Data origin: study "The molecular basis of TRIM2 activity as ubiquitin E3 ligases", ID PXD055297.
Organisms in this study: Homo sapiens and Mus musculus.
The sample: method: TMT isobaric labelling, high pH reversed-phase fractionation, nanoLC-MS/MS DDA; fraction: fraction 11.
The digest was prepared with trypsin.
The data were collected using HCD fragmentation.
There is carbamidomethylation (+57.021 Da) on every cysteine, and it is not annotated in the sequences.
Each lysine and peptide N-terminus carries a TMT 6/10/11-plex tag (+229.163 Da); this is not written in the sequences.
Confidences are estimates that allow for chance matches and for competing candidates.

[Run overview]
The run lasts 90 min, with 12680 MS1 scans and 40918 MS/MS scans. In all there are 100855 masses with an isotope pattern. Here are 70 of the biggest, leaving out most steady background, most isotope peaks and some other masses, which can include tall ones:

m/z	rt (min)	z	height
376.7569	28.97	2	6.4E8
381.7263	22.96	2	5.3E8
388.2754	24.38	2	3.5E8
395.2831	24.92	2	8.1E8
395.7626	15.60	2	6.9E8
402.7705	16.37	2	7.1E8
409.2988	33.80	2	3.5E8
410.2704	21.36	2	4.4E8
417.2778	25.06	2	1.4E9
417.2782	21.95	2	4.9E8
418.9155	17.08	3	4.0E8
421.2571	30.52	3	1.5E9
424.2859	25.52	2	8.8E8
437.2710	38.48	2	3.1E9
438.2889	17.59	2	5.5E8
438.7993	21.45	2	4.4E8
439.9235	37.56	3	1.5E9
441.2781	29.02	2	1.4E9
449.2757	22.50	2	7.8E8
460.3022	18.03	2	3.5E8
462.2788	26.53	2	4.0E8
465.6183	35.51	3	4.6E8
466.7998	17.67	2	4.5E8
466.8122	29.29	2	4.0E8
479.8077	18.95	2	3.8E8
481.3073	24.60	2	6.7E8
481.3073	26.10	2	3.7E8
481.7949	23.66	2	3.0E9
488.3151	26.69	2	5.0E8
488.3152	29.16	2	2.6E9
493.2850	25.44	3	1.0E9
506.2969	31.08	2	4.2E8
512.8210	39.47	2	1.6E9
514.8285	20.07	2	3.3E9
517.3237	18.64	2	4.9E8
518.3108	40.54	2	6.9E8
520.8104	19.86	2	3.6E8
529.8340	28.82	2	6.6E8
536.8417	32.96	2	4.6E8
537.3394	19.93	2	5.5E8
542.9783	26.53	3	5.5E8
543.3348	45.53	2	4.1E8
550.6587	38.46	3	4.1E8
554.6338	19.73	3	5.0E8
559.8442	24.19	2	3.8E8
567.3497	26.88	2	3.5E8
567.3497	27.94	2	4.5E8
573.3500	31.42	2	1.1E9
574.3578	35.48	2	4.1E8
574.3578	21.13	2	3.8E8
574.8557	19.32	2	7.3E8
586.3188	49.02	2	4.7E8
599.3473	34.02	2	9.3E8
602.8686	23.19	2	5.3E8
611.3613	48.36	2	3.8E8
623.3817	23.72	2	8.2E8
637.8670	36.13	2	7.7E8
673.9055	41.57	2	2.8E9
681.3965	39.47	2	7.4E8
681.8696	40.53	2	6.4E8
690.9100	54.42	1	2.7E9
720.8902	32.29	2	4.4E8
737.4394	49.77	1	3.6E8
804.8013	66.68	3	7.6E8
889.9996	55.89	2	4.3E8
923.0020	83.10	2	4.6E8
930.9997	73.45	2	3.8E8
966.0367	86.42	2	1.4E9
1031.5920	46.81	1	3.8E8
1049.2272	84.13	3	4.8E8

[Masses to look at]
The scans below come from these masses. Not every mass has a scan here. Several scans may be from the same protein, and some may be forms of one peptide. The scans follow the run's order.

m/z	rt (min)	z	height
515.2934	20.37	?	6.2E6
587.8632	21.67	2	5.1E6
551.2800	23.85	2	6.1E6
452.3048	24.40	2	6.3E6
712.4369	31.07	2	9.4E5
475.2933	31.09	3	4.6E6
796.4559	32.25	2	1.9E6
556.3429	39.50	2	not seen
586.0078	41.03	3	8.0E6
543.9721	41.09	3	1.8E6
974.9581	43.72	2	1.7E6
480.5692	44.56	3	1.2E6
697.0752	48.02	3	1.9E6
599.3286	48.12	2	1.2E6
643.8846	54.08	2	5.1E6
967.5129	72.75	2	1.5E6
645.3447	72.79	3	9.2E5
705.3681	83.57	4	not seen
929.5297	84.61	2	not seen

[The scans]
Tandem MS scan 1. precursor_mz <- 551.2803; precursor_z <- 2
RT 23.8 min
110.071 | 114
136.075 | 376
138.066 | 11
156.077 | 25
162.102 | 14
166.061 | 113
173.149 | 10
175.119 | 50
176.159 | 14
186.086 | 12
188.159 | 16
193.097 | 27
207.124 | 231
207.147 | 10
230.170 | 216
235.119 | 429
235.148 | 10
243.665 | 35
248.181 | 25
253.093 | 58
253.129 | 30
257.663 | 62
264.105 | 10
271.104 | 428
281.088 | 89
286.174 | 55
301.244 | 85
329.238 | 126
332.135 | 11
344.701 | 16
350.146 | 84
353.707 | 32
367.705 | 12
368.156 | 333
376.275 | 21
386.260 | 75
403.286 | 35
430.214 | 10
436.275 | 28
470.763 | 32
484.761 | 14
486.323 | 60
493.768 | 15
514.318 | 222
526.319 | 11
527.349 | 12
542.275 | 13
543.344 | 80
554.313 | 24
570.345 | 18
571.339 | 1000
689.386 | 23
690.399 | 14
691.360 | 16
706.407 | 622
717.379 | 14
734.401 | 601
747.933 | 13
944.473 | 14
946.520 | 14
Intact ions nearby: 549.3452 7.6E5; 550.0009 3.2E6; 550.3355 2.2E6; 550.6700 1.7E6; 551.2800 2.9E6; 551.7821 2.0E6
Ion assignments: y2 +HD at 271.10 | y3 +P at 368.16 | b1 +V at 329.24 | b2 +G at 386.26 | b3 +Q at 514.32 | b4 +G at 571.34 | b5 +Y at 734.40 | b7++ +PH at 484.76 | y2-H2O at 253.09 | y3-H2O at 350.15 | b4-NH3 at 554.31 | b5-NH3 at 717.38 | a1 at 301.24 | a3 at 486.32 | a4 at 543.34 | a5 at 706.41 | prec-H2O++ at 542.28 | internal GQ at 186.09 | internal PH-CO at 207.12 | internal PH at 235.12 | immonium H at 110.07 | immonium Y at 136.08 | intact tag at 230.17
Best match: VGQGYPHD
Confidence: very strong

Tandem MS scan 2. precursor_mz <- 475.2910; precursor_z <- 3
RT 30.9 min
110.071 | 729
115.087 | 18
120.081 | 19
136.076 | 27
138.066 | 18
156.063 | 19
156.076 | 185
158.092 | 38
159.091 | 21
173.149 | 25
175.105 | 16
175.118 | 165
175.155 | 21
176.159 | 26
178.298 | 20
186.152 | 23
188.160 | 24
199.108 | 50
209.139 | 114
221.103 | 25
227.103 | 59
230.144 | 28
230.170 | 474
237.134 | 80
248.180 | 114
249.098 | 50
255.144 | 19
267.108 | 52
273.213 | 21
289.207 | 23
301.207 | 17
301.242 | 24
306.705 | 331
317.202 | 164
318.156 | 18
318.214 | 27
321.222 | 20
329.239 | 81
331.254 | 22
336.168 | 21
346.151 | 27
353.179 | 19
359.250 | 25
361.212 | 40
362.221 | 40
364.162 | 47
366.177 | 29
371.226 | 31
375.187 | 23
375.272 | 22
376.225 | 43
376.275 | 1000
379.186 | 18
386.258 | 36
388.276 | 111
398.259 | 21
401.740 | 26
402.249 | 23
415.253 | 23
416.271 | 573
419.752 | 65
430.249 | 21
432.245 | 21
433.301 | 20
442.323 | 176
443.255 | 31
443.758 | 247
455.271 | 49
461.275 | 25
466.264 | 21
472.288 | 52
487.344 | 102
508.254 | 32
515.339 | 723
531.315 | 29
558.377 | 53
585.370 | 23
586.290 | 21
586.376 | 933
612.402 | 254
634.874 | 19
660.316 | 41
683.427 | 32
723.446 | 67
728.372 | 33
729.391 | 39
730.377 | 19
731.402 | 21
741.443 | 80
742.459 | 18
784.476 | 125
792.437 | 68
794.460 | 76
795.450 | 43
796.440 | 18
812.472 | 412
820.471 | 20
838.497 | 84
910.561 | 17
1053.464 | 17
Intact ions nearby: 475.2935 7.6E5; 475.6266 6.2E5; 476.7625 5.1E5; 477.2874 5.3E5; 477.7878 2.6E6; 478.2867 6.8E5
Ion assignments: y1 +K at 376.28 | y3 +HV at 612.40 | y3++ at 306.71 | y4 +E at 741.44 | y4++ at 371.23 | y5 +P at 838.50 | y5++ at 419.75 | y6++ +A at 455.27 | b1 +S at 317.20 | b2 +V at 416.27 | b3 +V at 515.34 | b4 +A at 586.38 | b5 +P at 683.43 | b6 +E at 812.47 | y1-NH3 at 359.25 | y4-H2O++ at 362.22 | b2-H2O at 398.26 | b6-H2O at 794.46 | b7-H2O++ at 466.26 | a1 at 289.21 | a2 at 388.28 | a3 at 487.34 | a4 at 558.38 | a6 at 784.48 | internal PE-CO at 199.11 | internal HV-CO at 209.14 | internal PE at 227.10 | internal HV at 237.13 | internal EH-H2O at 249.10 | internal EH at 267.11 | internal PEH-H2O at 346.15 | internal PEH at 364.16 | internal EHV at 366.18 | immonium H at 110.07 | intact tag at 230.17
Best match: SVVAPEHVK
Confidence: strong

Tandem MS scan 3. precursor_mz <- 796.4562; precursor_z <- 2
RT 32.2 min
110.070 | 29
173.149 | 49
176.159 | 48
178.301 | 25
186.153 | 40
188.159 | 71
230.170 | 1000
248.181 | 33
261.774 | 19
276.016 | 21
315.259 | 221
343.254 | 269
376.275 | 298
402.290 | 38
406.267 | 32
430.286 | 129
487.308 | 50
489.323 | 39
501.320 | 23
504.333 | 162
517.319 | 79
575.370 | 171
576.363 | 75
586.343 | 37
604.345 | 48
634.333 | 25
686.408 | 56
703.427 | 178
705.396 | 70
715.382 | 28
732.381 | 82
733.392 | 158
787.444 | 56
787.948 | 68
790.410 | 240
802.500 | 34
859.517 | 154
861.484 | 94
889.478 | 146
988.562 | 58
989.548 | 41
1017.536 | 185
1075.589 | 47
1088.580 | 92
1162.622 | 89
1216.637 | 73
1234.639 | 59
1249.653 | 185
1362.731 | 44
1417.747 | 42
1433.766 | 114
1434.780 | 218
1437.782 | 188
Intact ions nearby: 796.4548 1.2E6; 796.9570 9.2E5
Ion assignments: no assignments
Best match: no peptide assigned

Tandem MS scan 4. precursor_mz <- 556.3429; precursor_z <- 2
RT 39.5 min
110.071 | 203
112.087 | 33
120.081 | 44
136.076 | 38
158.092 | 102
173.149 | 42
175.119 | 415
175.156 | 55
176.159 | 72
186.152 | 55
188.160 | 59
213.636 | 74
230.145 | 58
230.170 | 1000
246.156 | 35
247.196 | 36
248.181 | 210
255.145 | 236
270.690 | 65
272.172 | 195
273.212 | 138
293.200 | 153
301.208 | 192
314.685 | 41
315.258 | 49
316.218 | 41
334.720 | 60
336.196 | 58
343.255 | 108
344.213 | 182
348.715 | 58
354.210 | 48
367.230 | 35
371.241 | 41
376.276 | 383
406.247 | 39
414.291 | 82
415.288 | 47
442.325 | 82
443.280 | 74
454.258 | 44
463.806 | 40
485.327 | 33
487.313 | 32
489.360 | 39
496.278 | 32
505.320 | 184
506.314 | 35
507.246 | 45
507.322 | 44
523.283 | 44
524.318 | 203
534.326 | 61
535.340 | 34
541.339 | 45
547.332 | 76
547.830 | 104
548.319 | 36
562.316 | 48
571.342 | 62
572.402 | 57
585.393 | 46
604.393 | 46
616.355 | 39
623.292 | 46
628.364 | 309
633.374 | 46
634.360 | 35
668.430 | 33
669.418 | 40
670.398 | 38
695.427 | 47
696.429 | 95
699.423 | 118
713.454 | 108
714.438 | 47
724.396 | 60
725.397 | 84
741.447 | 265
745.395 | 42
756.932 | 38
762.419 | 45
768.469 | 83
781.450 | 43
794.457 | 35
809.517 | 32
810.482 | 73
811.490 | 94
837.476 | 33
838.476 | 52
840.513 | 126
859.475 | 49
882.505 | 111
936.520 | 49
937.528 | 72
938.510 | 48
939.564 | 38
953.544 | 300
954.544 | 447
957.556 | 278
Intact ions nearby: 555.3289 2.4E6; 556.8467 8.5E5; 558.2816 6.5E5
Ion assignments: y1 +R at 175.12 | y2 +P at 272.17 | y3 +V at 371.24 | y5 +GI at 541.34 | y7 +VQ at 768.47 | b1 +N at 344.21 | b2 +V at 443.28 | b3 +Q at 571.34 | b4 +G at 628.36 | b5 +I at 741.45 | b6 +V at 840.51 | y1-NH3 at 158.09 | y2-NH3 at 255.15 | y3-NH3 at 354.21 | y5-NH3 at 524.32 | a1 at 316.22 | a2 at 415.29 | a5 at 713.45 | prec-H2O++ at 547.33 | prec-NH3++ at 547.83 | immonium R-NH3 at 112.09 | intact tag at 230.17
Best match: NVQGIVPR
Confidence: very strong

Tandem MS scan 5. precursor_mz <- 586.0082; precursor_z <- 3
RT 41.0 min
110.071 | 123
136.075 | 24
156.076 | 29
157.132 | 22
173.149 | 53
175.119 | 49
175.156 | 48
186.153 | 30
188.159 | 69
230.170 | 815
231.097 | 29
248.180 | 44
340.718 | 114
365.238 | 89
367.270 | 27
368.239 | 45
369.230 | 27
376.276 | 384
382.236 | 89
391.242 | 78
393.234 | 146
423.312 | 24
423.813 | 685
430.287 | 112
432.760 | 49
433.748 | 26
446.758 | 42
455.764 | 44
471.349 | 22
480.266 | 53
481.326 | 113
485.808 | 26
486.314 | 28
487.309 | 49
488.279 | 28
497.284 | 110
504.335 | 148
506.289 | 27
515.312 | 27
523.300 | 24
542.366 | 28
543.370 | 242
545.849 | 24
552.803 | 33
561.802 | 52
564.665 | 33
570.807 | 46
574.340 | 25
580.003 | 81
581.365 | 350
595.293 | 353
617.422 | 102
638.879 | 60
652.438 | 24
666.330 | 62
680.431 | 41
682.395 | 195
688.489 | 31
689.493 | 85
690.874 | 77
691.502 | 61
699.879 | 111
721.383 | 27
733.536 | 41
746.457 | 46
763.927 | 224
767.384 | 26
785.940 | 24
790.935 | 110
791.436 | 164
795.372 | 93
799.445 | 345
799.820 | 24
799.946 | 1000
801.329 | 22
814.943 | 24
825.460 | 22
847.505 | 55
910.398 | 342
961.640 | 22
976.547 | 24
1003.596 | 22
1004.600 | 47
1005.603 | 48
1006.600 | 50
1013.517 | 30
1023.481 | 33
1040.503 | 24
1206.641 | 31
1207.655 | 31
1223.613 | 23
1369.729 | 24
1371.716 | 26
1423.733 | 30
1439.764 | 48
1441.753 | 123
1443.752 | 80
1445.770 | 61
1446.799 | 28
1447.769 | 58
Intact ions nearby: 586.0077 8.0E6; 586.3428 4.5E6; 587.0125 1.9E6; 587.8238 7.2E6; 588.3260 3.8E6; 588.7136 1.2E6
Ion assignments: y1 +K at 376.28 | y2 +K at 733.54 | y2++ at 367.27 | y3++ +L at 423.81 | y4 +D at 961.64 | y4++ at 481.33 | y5++ +E at 545.85 | y6++ +A at 581.37 | y7++ +D at 638.88 | y8++ +S at 682.40 | b1 +Y at 393.23 | b2 +S at 480.27 | b3 +D at 595.29 | b4 +A at 666.33 | b5 +E at 795.37 | b6 +D at 910.40 | b7 +L at 1023.48 | b8++ +K at 690.87 | a1 at 365.24 | prec-H2O+++ at 580.00 | immonium Y at 136.08 | intact tag at 230.17
Best match: YSDAEDLKK
Confidence: very strong

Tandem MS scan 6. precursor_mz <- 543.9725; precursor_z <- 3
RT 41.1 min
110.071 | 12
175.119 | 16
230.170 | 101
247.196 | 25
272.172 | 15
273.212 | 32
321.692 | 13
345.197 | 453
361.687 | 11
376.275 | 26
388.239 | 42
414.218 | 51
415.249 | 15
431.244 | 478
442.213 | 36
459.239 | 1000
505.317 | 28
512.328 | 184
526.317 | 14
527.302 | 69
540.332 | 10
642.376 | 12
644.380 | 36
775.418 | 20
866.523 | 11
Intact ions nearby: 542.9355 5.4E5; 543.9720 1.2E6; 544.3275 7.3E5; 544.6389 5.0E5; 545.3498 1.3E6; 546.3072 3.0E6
Ion assignments: y1 +K at 376.28 | y2 +E at 505.32 | y3 +H at 642.38 | y3++ at 321.69 | b4 at 644.38 | b5 +M at 775.42 | a1 at 273.21 | immonium H at 110.07 | intact tag at 230.17
Best match: ATLEMVNHEK
Confidence: strong

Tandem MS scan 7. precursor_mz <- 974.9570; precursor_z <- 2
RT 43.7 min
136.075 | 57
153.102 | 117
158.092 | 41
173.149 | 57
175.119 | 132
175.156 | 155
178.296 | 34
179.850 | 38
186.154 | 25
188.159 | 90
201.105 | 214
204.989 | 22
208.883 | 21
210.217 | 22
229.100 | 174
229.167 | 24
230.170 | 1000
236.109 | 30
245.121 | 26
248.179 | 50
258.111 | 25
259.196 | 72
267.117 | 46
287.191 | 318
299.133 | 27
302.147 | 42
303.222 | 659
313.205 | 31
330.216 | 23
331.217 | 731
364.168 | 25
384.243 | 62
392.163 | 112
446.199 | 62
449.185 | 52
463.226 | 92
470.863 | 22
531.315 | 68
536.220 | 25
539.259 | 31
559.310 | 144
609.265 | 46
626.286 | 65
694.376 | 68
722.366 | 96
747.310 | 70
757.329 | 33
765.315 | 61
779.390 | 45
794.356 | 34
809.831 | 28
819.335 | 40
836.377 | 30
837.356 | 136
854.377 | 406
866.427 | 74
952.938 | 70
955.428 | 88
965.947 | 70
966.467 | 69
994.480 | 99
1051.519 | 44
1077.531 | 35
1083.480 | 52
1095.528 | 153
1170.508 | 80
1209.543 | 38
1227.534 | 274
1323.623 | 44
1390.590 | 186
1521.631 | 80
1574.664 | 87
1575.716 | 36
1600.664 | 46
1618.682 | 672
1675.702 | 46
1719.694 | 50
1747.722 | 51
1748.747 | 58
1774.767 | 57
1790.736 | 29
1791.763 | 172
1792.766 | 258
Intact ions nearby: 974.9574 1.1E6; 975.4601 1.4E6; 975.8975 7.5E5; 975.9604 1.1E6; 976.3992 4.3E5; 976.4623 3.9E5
Ion assignments: y1 +R at 175.12 | y5 at 463.23 | y6 +Y at 626.29 | y7 +M at 757.33 | y8 +P at 854.38 | y9 +T at 955.43 | y10 +Q at 1083.48 | y11 +S at 1170.51 | y12 +G at 1227.53 | y13 +Y at 1390.59 | y14 +M at 1521.63 | y15 +P at 1618.68 | b1 +T at 331.22 | b3 +PM at 559.31 | b4 +Y at 722.37 | b5 +G at 779.39 | b6 +S at 866.43 | b7 +Q at 994.48 | b8 +T at 1095.53 | b10 +PM at 1323.62 | b15 at 1774.77 | y1-NH3 at 158.09 | y2-NH3 at 245.12 | y3-NH3 at 302.15 | y5-NH3 at 446.20 | y6-NH3 at 609.27 | y8-H2O at 836.38 | y8-NH3 at 837.36 | y12-H2O at 1209.54 | y15-H2O at 1600.66 | b8-H2O at 1077.53 | a1 at 303.22 | a3 at 531.32 | a4 at 694.38 | prec-H2O++ at 965.95 | internal PM-CO at 201.11 | internal PM at 229.10 | internal PMY at 392.16 | internal PMYG at 449.19 | immonium Y at 136.08 | intact tag at 230.17
Best match: TPMYGSQTPMYGSGSR
Confidence: very strong

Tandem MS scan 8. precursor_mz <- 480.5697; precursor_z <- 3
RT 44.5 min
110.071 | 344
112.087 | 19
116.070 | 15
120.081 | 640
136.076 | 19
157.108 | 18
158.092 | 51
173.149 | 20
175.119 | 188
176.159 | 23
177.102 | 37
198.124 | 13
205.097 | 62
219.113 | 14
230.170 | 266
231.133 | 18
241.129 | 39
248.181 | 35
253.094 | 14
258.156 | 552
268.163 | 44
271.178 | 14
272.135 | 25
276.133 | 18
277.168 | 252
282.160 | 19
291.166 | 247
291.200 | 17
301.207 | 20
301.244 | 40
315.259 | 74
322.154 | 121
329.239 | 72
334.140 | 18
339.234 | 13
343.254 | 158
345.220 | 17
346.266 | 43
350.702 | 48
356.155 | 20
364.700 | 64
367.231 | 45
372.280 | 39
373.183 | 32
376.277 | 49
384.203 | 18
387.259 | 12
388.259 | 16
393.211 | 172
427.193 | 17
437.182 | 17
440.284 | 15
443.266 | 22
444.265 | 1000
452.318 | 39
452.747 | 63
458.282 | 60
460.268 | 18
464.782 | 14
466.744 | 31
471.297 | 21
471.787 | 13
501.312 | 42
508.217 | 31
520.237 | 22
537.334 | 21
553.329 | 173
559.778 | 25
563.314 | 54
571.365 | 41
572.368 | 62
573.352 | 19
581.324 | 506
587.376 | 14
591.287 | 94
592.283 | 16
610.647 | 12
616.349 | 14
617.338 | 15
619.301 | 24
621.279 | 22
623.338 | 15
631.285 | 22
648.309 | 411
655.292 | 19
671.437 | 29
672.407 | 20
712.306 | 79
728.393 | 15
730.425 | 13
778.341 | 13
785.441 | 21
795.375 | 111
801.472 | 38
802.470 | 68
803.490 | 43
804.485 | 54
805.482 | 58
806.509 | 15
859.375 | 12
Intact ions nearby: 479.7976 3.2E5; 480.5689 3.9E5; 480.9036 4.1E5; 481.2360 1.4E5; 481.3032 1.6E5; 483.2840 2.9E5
Ion assignments: y1 +R at 175.12 | y2 +M[Oxidation] at 322.15 | y3 +D at 437.18 | y4 +A at 508.22 | y5 +F at 655.29 | y6 +G at 712.31 | y7 +F at 859.38 | b1 +V at 329.24 | b2 +D at 444.27 | b3 +H at 581.32 | b3++ at 291.17 | b4 +F at 728.39 | b4++ at 364.70 | b5++ +G at 393.21 | b6++ +F at 466.74 | b8++ +AD at 559.78 | y1-H2O at 157.11 | y1-NH3 at 158.09 | y2-CH4SO at 258.16 | y3-CH4SO at 373.18 | y5-CH4SO at 591.29 | y6-CH4SO at 648.31 | y7-CH4SO at 795.38 | b3-H2O at 563.31 | b3-H2O++ at 282.16 | b5-H2O++ at 384.20 | a1 at 301.24 | a3 at 553.33 | internal FG-CO at 177.10 | internal FG at 205.10 | internal FA at 219.11 | internal DH at 253.09 | internal GFA at 276.13 | internal FAD at 334.14 | immonium H at 110.07 | immonium R-NH3 at 112.09 | immonium F at 120.08 | intact tag at 230.17
Best match: VDHFGFADM[Oxidation]R
Confidence: very strong

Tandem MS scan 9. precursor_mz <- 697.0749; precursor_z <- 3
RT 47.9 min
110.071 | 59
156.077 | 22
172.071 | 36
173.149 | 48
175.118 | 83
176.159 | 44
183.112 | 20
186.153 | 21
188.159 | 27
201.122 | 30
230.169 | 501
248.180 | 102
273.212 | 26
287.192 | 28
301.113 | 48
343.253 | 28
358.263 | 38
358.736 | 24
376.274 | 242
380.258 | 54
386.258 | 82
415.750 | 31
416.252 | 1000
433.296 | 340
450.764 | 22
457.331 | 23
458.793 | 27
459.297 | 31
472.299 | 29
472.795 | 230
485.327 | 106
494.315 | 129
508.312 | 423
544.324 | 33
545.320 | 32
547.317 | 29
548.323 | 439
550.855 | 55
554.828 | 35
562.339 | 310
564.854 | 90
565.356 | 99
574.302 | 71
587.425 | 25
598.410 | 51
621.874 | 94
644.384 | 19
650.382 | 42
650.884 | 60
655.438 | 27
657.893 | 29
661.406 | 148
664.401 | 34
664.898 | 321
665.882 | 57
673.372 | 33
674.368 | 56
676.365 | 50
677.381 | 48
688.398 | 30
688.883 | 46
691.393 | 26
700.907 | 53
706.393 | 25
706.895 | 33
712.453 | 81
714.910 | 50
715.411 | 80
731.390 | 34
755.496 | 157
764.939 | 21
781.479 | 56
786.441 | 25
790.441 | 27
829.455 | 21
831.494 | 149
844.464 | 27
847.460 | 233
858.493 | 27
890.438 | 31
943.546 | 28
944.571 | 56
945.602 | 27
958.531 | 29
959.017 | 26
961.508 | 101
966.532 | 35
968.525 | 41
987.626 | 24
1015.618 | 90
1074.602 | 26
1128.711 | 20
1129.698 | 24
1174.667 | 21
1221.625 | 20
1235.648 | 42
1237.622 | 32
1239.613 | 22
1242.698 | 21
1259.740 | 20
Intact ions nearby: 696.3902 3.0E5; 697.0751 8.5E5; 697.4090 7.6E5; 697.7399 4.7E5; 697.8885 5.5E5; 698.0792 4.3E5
Ion assignments: y1 +K at 376.27 | y2 +G at 433.30 | y3 +E at 562.34 | y4 +V at 661.41 | y5 +E at 790.44 | y6 +G at 847.46 | y7 +N at 961.51 | y8 +I at 1074.60 | b1 +K at 587.43 | b2++ +E at 358.74 | b3 +D at 831.49 | b3++ at 416.25 | b4 +I at 944.57 | b4++ at 472.80 | b5 +A at 1015.62 | b5++ at 508.31 | b6 +I at 1128.71 | b6++ at 564.85 | b7++ +N at 621.87 | b8++ +G at 650.38 | b9++ +E at 714.91 | y1-H2O at 358.26 | y3-H2O at 544.32 | y3-NH3 at 545.32 | y4-NH3 at 644.38 | y6-H2O at 829.46 | b9-NH3++ at 706.39 | a5 at 987.63 | prec-NH3+++ at 691.39 | internal NG at 172.07 | internal NGE at 301.11 | intact tag at 230.17 | b6++ isotope at 565.36 | b8++ isotope at 650.88 | b9-NH3++ isotope at 706.90 | b9++ isotope at 715.41
Best match: KEDIAINGEVEGK
Confidence: very strong

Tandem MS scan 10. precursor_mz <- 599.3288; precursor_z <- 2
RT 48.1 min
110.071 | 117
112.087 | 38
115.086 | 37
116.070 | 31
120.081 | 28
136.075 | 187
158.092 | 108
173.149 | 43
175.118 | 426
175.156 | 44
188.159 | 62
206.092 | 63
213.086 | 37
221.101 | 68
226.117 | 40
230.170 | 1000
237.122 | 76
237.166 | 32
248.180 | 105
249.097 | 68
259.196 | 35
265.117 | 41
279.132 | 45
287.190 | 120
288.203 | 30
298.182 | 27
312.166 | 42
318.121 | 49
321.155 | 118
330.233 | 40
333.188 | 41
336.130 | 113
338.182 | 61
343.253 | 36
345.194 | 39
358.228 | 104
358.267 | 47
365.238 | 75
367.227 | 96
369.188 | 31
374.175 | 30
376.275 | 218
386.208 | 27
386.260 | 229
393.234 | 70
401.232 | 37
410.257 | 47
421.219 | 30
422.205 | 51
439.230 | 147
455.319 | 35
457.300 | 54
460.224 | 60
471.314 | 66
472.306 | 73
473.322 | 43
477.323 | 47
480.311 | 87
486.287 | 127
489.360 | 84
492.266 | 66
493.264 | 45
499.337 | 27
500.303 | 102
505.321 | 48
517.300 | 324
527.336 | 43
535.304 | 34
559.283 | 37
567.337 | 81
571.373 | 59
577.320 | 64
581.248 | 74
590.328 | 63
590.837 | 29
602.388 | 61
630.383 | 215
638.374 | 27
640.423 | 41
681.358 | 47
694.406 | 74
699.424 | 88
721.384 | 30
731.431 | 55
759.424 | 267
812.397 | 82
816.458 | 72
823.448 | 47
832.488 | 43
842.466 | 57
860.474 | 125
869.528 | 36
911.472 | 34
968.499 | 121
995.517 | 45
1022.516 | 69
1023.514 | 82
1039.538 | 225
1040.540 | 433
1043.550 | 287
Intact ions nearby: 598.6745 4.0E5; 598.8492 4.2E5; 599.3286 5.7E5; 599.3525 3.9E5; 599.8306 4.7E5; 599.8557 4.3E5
Ion assignments: y1 +R at 175.12 | y2 +Y at 338.18 | y3 +T at 439.23 | y5 +LE at 681.36 | y6 +M at 812.40 | y7 +V at 911.47 | b1 +G at 287.19 | b2 +V at 386.26 | b3 +M at 517.30 | b4 +L at 630.38 | b5 +E at 759.42 | b6 +T at 860.47 | y1-NH3 at 158.09 | y2-NH3 at 321.16 | y3-H2O at 421.22 | y3-NH3 at 422.21 | b6-H2O at 842.47 | a1 at 259.20 | a2 at 358.27 | a4 at 602.39 | a5 at 731.43 | prec-H2O++ at 590.33 | internal MLE at 374.18 | immonium R-NH3 at 112.09 | immonium Y at 136.08 | intact tag at 230.17
Best match: GVMLETYR
Confidence: very strong

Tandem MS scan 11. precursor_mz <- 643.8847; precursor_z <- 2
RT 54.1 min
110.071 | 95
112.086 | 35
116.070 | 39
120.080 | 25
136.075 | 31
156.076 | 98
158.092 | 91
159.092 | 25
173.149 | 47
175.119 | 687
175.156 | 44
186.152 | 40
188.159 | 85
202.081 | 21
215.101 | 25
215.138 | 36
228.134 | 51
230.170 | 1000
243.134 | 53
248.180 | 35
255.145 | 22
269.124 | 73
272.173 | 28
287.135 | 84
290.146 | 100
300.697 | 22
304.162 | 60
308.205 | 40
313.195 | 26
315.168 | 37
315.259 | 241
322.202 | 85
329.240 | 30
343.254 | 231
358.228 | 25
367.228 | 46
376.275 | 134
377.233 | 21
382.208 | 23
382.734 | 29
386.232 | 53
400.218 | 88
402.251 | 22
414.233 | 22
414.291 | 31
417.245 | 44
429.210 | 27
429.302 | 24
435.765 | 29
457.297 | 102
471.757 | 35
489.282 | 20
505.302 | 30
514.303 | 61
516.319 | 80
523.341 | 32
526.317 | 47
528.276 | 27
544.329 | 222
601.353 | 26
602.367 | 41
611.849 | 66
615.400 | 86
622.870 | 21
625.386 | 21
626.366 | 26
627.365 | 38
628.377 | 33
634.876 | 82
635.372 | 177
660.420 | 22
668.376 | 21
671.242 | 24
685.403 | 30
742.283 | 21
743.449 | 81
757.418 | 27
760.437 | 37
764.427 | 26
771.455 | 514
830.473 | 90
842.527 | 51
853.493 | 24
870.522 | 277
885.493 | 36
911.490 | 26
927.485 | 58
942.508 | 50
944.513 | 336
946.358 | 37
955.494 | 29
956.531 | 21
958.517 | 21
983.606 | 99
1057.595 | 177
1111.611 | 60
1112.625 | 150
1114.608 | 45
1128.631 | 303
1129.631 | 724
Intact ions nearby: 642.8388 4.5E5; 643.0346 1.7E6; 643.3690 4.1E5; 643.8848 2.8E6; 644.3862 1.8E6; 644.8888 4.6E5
Ion assignments: y1 +R at 175.12 | y2 +E at 304.16 | y3 +L at 417.25 | y4 +V at 516.32 | y7 +SVQ at 830.47 | y8 +N at 944.51 | b1 +L at 343.25 | b2 +N at 457.30 | b3 +S at 544.33 | b5 +VQ at 771.46 | b6 +V at 870.52 | b7 +L at 983.61 | y1-NH3 at 158.09 | y2-NH3 at 287.14 | y3-NH3 at 400.22 | y8-NH3 at 927.49 | b3-H2O at 526.32 | b4-H2O at 625.39 | b4-NH3 at 626.37 | b6-NH3 at 853.49 | a1 at 315.26 | a2 at 429.30 | a6 at 842.53 | prec-H2O++ at 634.88 | prec-NH3++ at 635.37 | internal NS at 202.08 | internal LE-CO at 215.14 | internal VQ at 228.13 | internal LE at 243.13 | internal SVQ at 315.17 | internal SVQV at 414.23 | internal NSVQ at 429.21 | immonium R-NH3 at 112.09 | intact tag at 230.17
Best match: LNSVQVLER
Confidence: very strong

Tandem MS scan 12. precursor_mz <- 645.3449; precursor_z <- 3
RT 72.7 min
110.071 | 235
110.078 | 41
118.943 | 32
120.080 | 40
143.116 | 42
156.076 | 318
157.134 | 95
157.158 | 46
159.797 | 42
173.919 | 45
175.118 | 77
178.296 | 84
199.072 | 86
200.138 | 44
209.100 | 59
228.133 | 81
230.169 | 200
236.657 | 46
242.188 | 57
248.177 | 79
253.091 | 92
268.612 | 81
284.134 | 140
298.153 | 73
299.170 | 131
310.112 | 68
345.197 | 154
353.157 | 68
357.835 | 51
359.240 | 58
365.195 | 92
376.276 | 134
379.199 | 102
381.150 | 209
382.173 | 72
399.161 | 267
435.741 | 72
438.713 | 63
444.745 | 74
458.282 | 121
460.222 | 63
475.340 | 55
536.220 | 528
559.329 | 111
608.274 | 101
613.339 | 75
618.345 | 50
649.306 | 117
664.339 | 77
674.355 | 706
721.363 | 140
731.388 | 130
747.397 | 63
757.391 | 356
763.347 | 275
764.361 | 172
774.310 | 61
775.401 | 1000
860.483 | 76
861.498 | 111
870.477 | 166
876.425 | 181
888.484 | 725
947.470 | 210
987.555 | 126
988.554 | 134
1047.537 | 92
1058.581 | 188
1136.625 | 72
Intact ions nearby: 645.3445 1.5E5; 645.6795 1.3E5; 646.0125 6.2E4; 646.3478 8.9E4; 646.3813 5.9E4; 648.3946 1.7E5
Ion assignments: y1 +H at 156.08 | y3 +GA at 284.13 | y4 +D at 399.16 | y5 +H at 536.22 | y5++ at 268.61 | y6 +I at 649.31 | y7 +N at 763.35 | y7++ at 382.17 | y8 +I at 876.43 | y8++ at 438.71 | y9 +A at 947.47 | b1 +D at 345.20 | b2 +I at 458.28 | b3 +T at 559.33 | b4 +D at 674.36 | b5 +T at 775.40 | b6 +L at 888.48 | b7 +V at 987.56 | b8 +A at 1058.58 | y4-H2O at 381.15 | b5-H2O at 757.39 | b6-H2O at 870.48 | internal IN-CO at 200.14 | internal IN at 228.13 | internal HD at 253.09 | internal AIN at 299.17 | internal HDG at 310.11 | immonium H at 110.07 | intact tag at 230.17 | b7 isotope at 988.55
Best match: DITDTLVAINIHDGAH
Confidence: very strong

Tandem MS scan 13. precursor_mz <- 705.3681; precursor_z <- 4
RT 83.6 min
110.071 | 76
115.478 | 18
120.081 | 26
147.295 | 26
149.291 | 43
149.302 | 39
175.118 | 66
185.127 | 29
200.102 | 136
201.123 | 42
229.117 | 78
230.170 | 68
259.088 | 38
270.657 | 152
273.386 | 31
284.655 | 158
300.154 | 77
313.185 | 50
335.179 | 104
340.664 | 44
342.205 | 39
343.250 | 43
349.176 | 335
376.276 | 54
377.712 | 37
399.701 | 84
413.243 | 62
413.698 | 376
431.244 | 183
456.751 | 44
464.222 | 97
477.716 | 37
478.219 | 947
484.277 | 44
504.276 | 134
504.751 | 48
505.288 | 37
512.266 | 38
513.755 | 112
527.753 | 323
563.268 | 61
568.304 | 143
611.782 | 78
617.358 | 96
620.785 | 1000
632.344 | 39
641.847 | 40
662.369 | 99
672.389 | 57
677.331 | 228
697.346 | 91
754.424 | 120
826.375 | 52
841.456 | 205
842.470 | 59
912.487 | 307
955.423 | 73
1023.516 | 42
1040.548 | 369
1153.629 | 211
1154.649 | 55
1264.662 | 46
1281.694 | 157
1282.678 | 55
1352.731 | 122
Ion assignments: y1 +R at 175.12 | y4 +TVE at 504.28 | y5 +I at 617.36 | y6 +H at 754.42 | y6++ at 377.71 | y7 +S at 841.46 | y8 +A at 912.49 | y8++ at 456.75 | y9 +Q at 1040.55 | y10 +I at 1153.63 | y11 +Q at 1281.69 | y12 +A at 1352.73 | b2 +SN at 431.24 | b3 +H at 568.30 | b3++ at 284.66 | b4 +E at 697.35 | b4++ at 349.18 | b5++ +E at 413.70 | b6 +E at 955.42 | b6++ at 478.22 | b7++ +V at 527.75 | b8++ +A at 563.27 | b9++ +D at 620.79 | b10++ +L at 677.33 | y9-NH3 at 1023.52 | y9-NH3++ at 512.27 | y11-NH3 at 1264.66 | y11-H2O++ at 632.34 | b4-NH3++ at 340.66 | b9-H2O++ at 611.78 | internal LA at 185.13 | internal AQ at 200.10 | internal TV at 201.12 | internal EV at 229.12 | internal EVA at 300.15 | internal LAQ at 313.19 | internal DLL at 342.21 | immonium H at 110.07 | intact tag at 230.17
Best match: SNHEEEVADLLAQIQASHITVER
Confidence: very strong

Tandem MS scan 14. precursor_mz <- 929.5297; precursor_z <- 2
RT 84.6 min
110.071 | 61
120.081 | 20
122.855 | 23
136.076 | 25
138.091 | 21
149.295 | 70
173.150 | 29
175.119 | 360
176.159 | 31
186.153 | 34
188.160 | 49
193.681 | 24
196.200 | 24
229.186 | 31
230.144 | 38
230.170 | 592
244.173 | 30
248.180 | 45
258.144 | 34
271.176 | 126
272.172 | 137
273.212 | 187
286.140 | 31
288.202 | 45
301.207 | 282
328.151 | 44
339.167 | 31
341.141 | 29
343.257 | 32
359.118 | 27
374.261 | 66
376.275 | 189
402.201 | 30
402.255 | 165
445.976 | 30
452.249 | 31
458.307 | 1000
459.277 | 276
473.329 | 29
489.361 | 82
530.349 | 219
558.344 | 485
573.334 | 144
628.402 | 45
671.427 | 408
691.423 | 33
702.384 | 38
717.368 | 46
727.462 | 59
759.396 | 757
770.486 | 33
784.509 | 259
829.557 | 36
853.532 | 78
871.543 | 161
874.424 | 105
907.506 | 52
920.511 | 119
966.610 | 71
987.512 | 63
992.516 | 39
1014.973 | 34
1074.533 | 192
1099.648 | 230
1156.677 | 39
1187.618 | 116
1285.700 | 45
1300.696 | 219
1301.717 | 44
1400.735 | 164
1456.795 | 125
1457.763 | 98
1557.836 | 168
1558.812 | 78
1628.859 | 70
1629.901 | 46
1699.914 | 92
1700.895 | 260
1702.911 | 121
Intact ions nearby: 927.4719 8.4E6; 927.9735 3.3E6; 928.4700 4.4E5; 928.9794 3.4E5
Ion assignments: y1 +R at 175.12 | y2 +I at 288.20 | y4 +GI at 458.31 | y5 +D at 573.33 | y6 +E at 702.38 | y7 +G at 759.40 | y8 +D at 874.42 | y9 +I at 987.51 | y10 +S at 1074.53 | y11 +L at 1187.62 | y12 +L at 1300.70 | y14 +GV at 1456.80 | y15 +T at 1557.84 | b1 +A at 301.21 | b2 +T at 402.26 | b3 +G at 459.28 | b4 +V at 558.34 | b5 +L at 671.43 | b6 +L at 784.51 | b7 +S at 871.54 | b9 +ID at 1099.65 | b10 +G at 1156.68 | b11 +E at 1285.70 | b12 +D at 1400.74 | b13 +G at 1457.76 | y2-NH3 at 271.18 | b7-H2O at 853.53 | b8-H2O at 966.61 | a1 at 273.21 | a2 at 374.26 | a4 at 530.35 | prec-H2O++ at 920.51 | internal TGV at 258.14 | internal IDG at 286.14 | internal GEDG at 359.12 | intact tag at 230.17
Best match: ATGVLLSIDGEDGIIR
Confidence: very strong

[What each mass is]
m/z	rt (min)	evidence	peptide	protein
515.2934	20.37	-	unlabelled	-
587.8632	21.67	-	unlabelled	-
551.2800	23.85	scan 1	VGQGYPHD	Ube2m
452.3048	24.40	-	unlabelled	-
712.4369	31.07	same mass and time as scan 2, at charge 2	SVVAPEHVK	Supt5h
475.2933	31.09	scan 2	SVVAPEHVK	Supt5h
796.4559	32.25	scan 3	unlabelled	-
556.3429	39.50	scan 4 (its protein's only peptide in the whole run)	NVQGIVPR	Sgms1 (rests on one peptide)
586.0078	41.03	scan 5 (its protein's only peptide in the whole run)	YSDAEDLKK	Runx1t1 (rests on one peptide)
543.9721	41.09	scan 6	ATLEMVNHEK	Nefm
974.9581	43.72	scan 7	TPMYGSQTPMYGSGSR	Supt5h
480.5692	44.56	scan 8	VDHFGFADM[Oxidation]R	Prcp
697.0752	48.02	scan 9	KEDIAINGEVEGK	Nefm
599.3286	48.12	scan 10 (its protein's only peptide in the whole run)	GVMLETYR	Novel KRAB box and zinc finger, C2H2 type domain containing protein (A2BG91) (rests on one peptide)
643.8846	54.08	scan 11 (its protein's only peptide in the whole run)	LNSVQVLER	Kctd15 (or a close relative) (rests on one peptide)
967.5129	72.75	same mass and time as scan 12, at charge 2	DITDTLVAINIHDGAH	Prcp
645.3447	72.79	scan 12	DITDTLVAINIHDGAH	Prcp
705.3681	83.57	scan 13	SNHEEEVADLLAQIQASHITVER	Nefm
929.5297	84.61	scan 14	ATGVLLSIDGEDGIIR	Supt5h

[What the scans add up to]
- Scans 2, 7 and 14: 3 peptides of Transcription elongation factor SPT5 (Supt5h, O55201). These scans cover residues 212-220, 762-777 and 1045-1060 of its 1082 residues.
- Scans 6, 9 and 13: 3 peptides of Neurofilament medium polypeptide (Nefm, P08553). These scans cover residues 157-166, 234-256 and 729-741 of its 848 residues.
- Scans 8 and 12: 2 peptides of Lysosomal Pro-X carboxypeptidase (Prcp, Q7TMR0). These scans cover residues 55-64 and 438-453 of its 491 residues.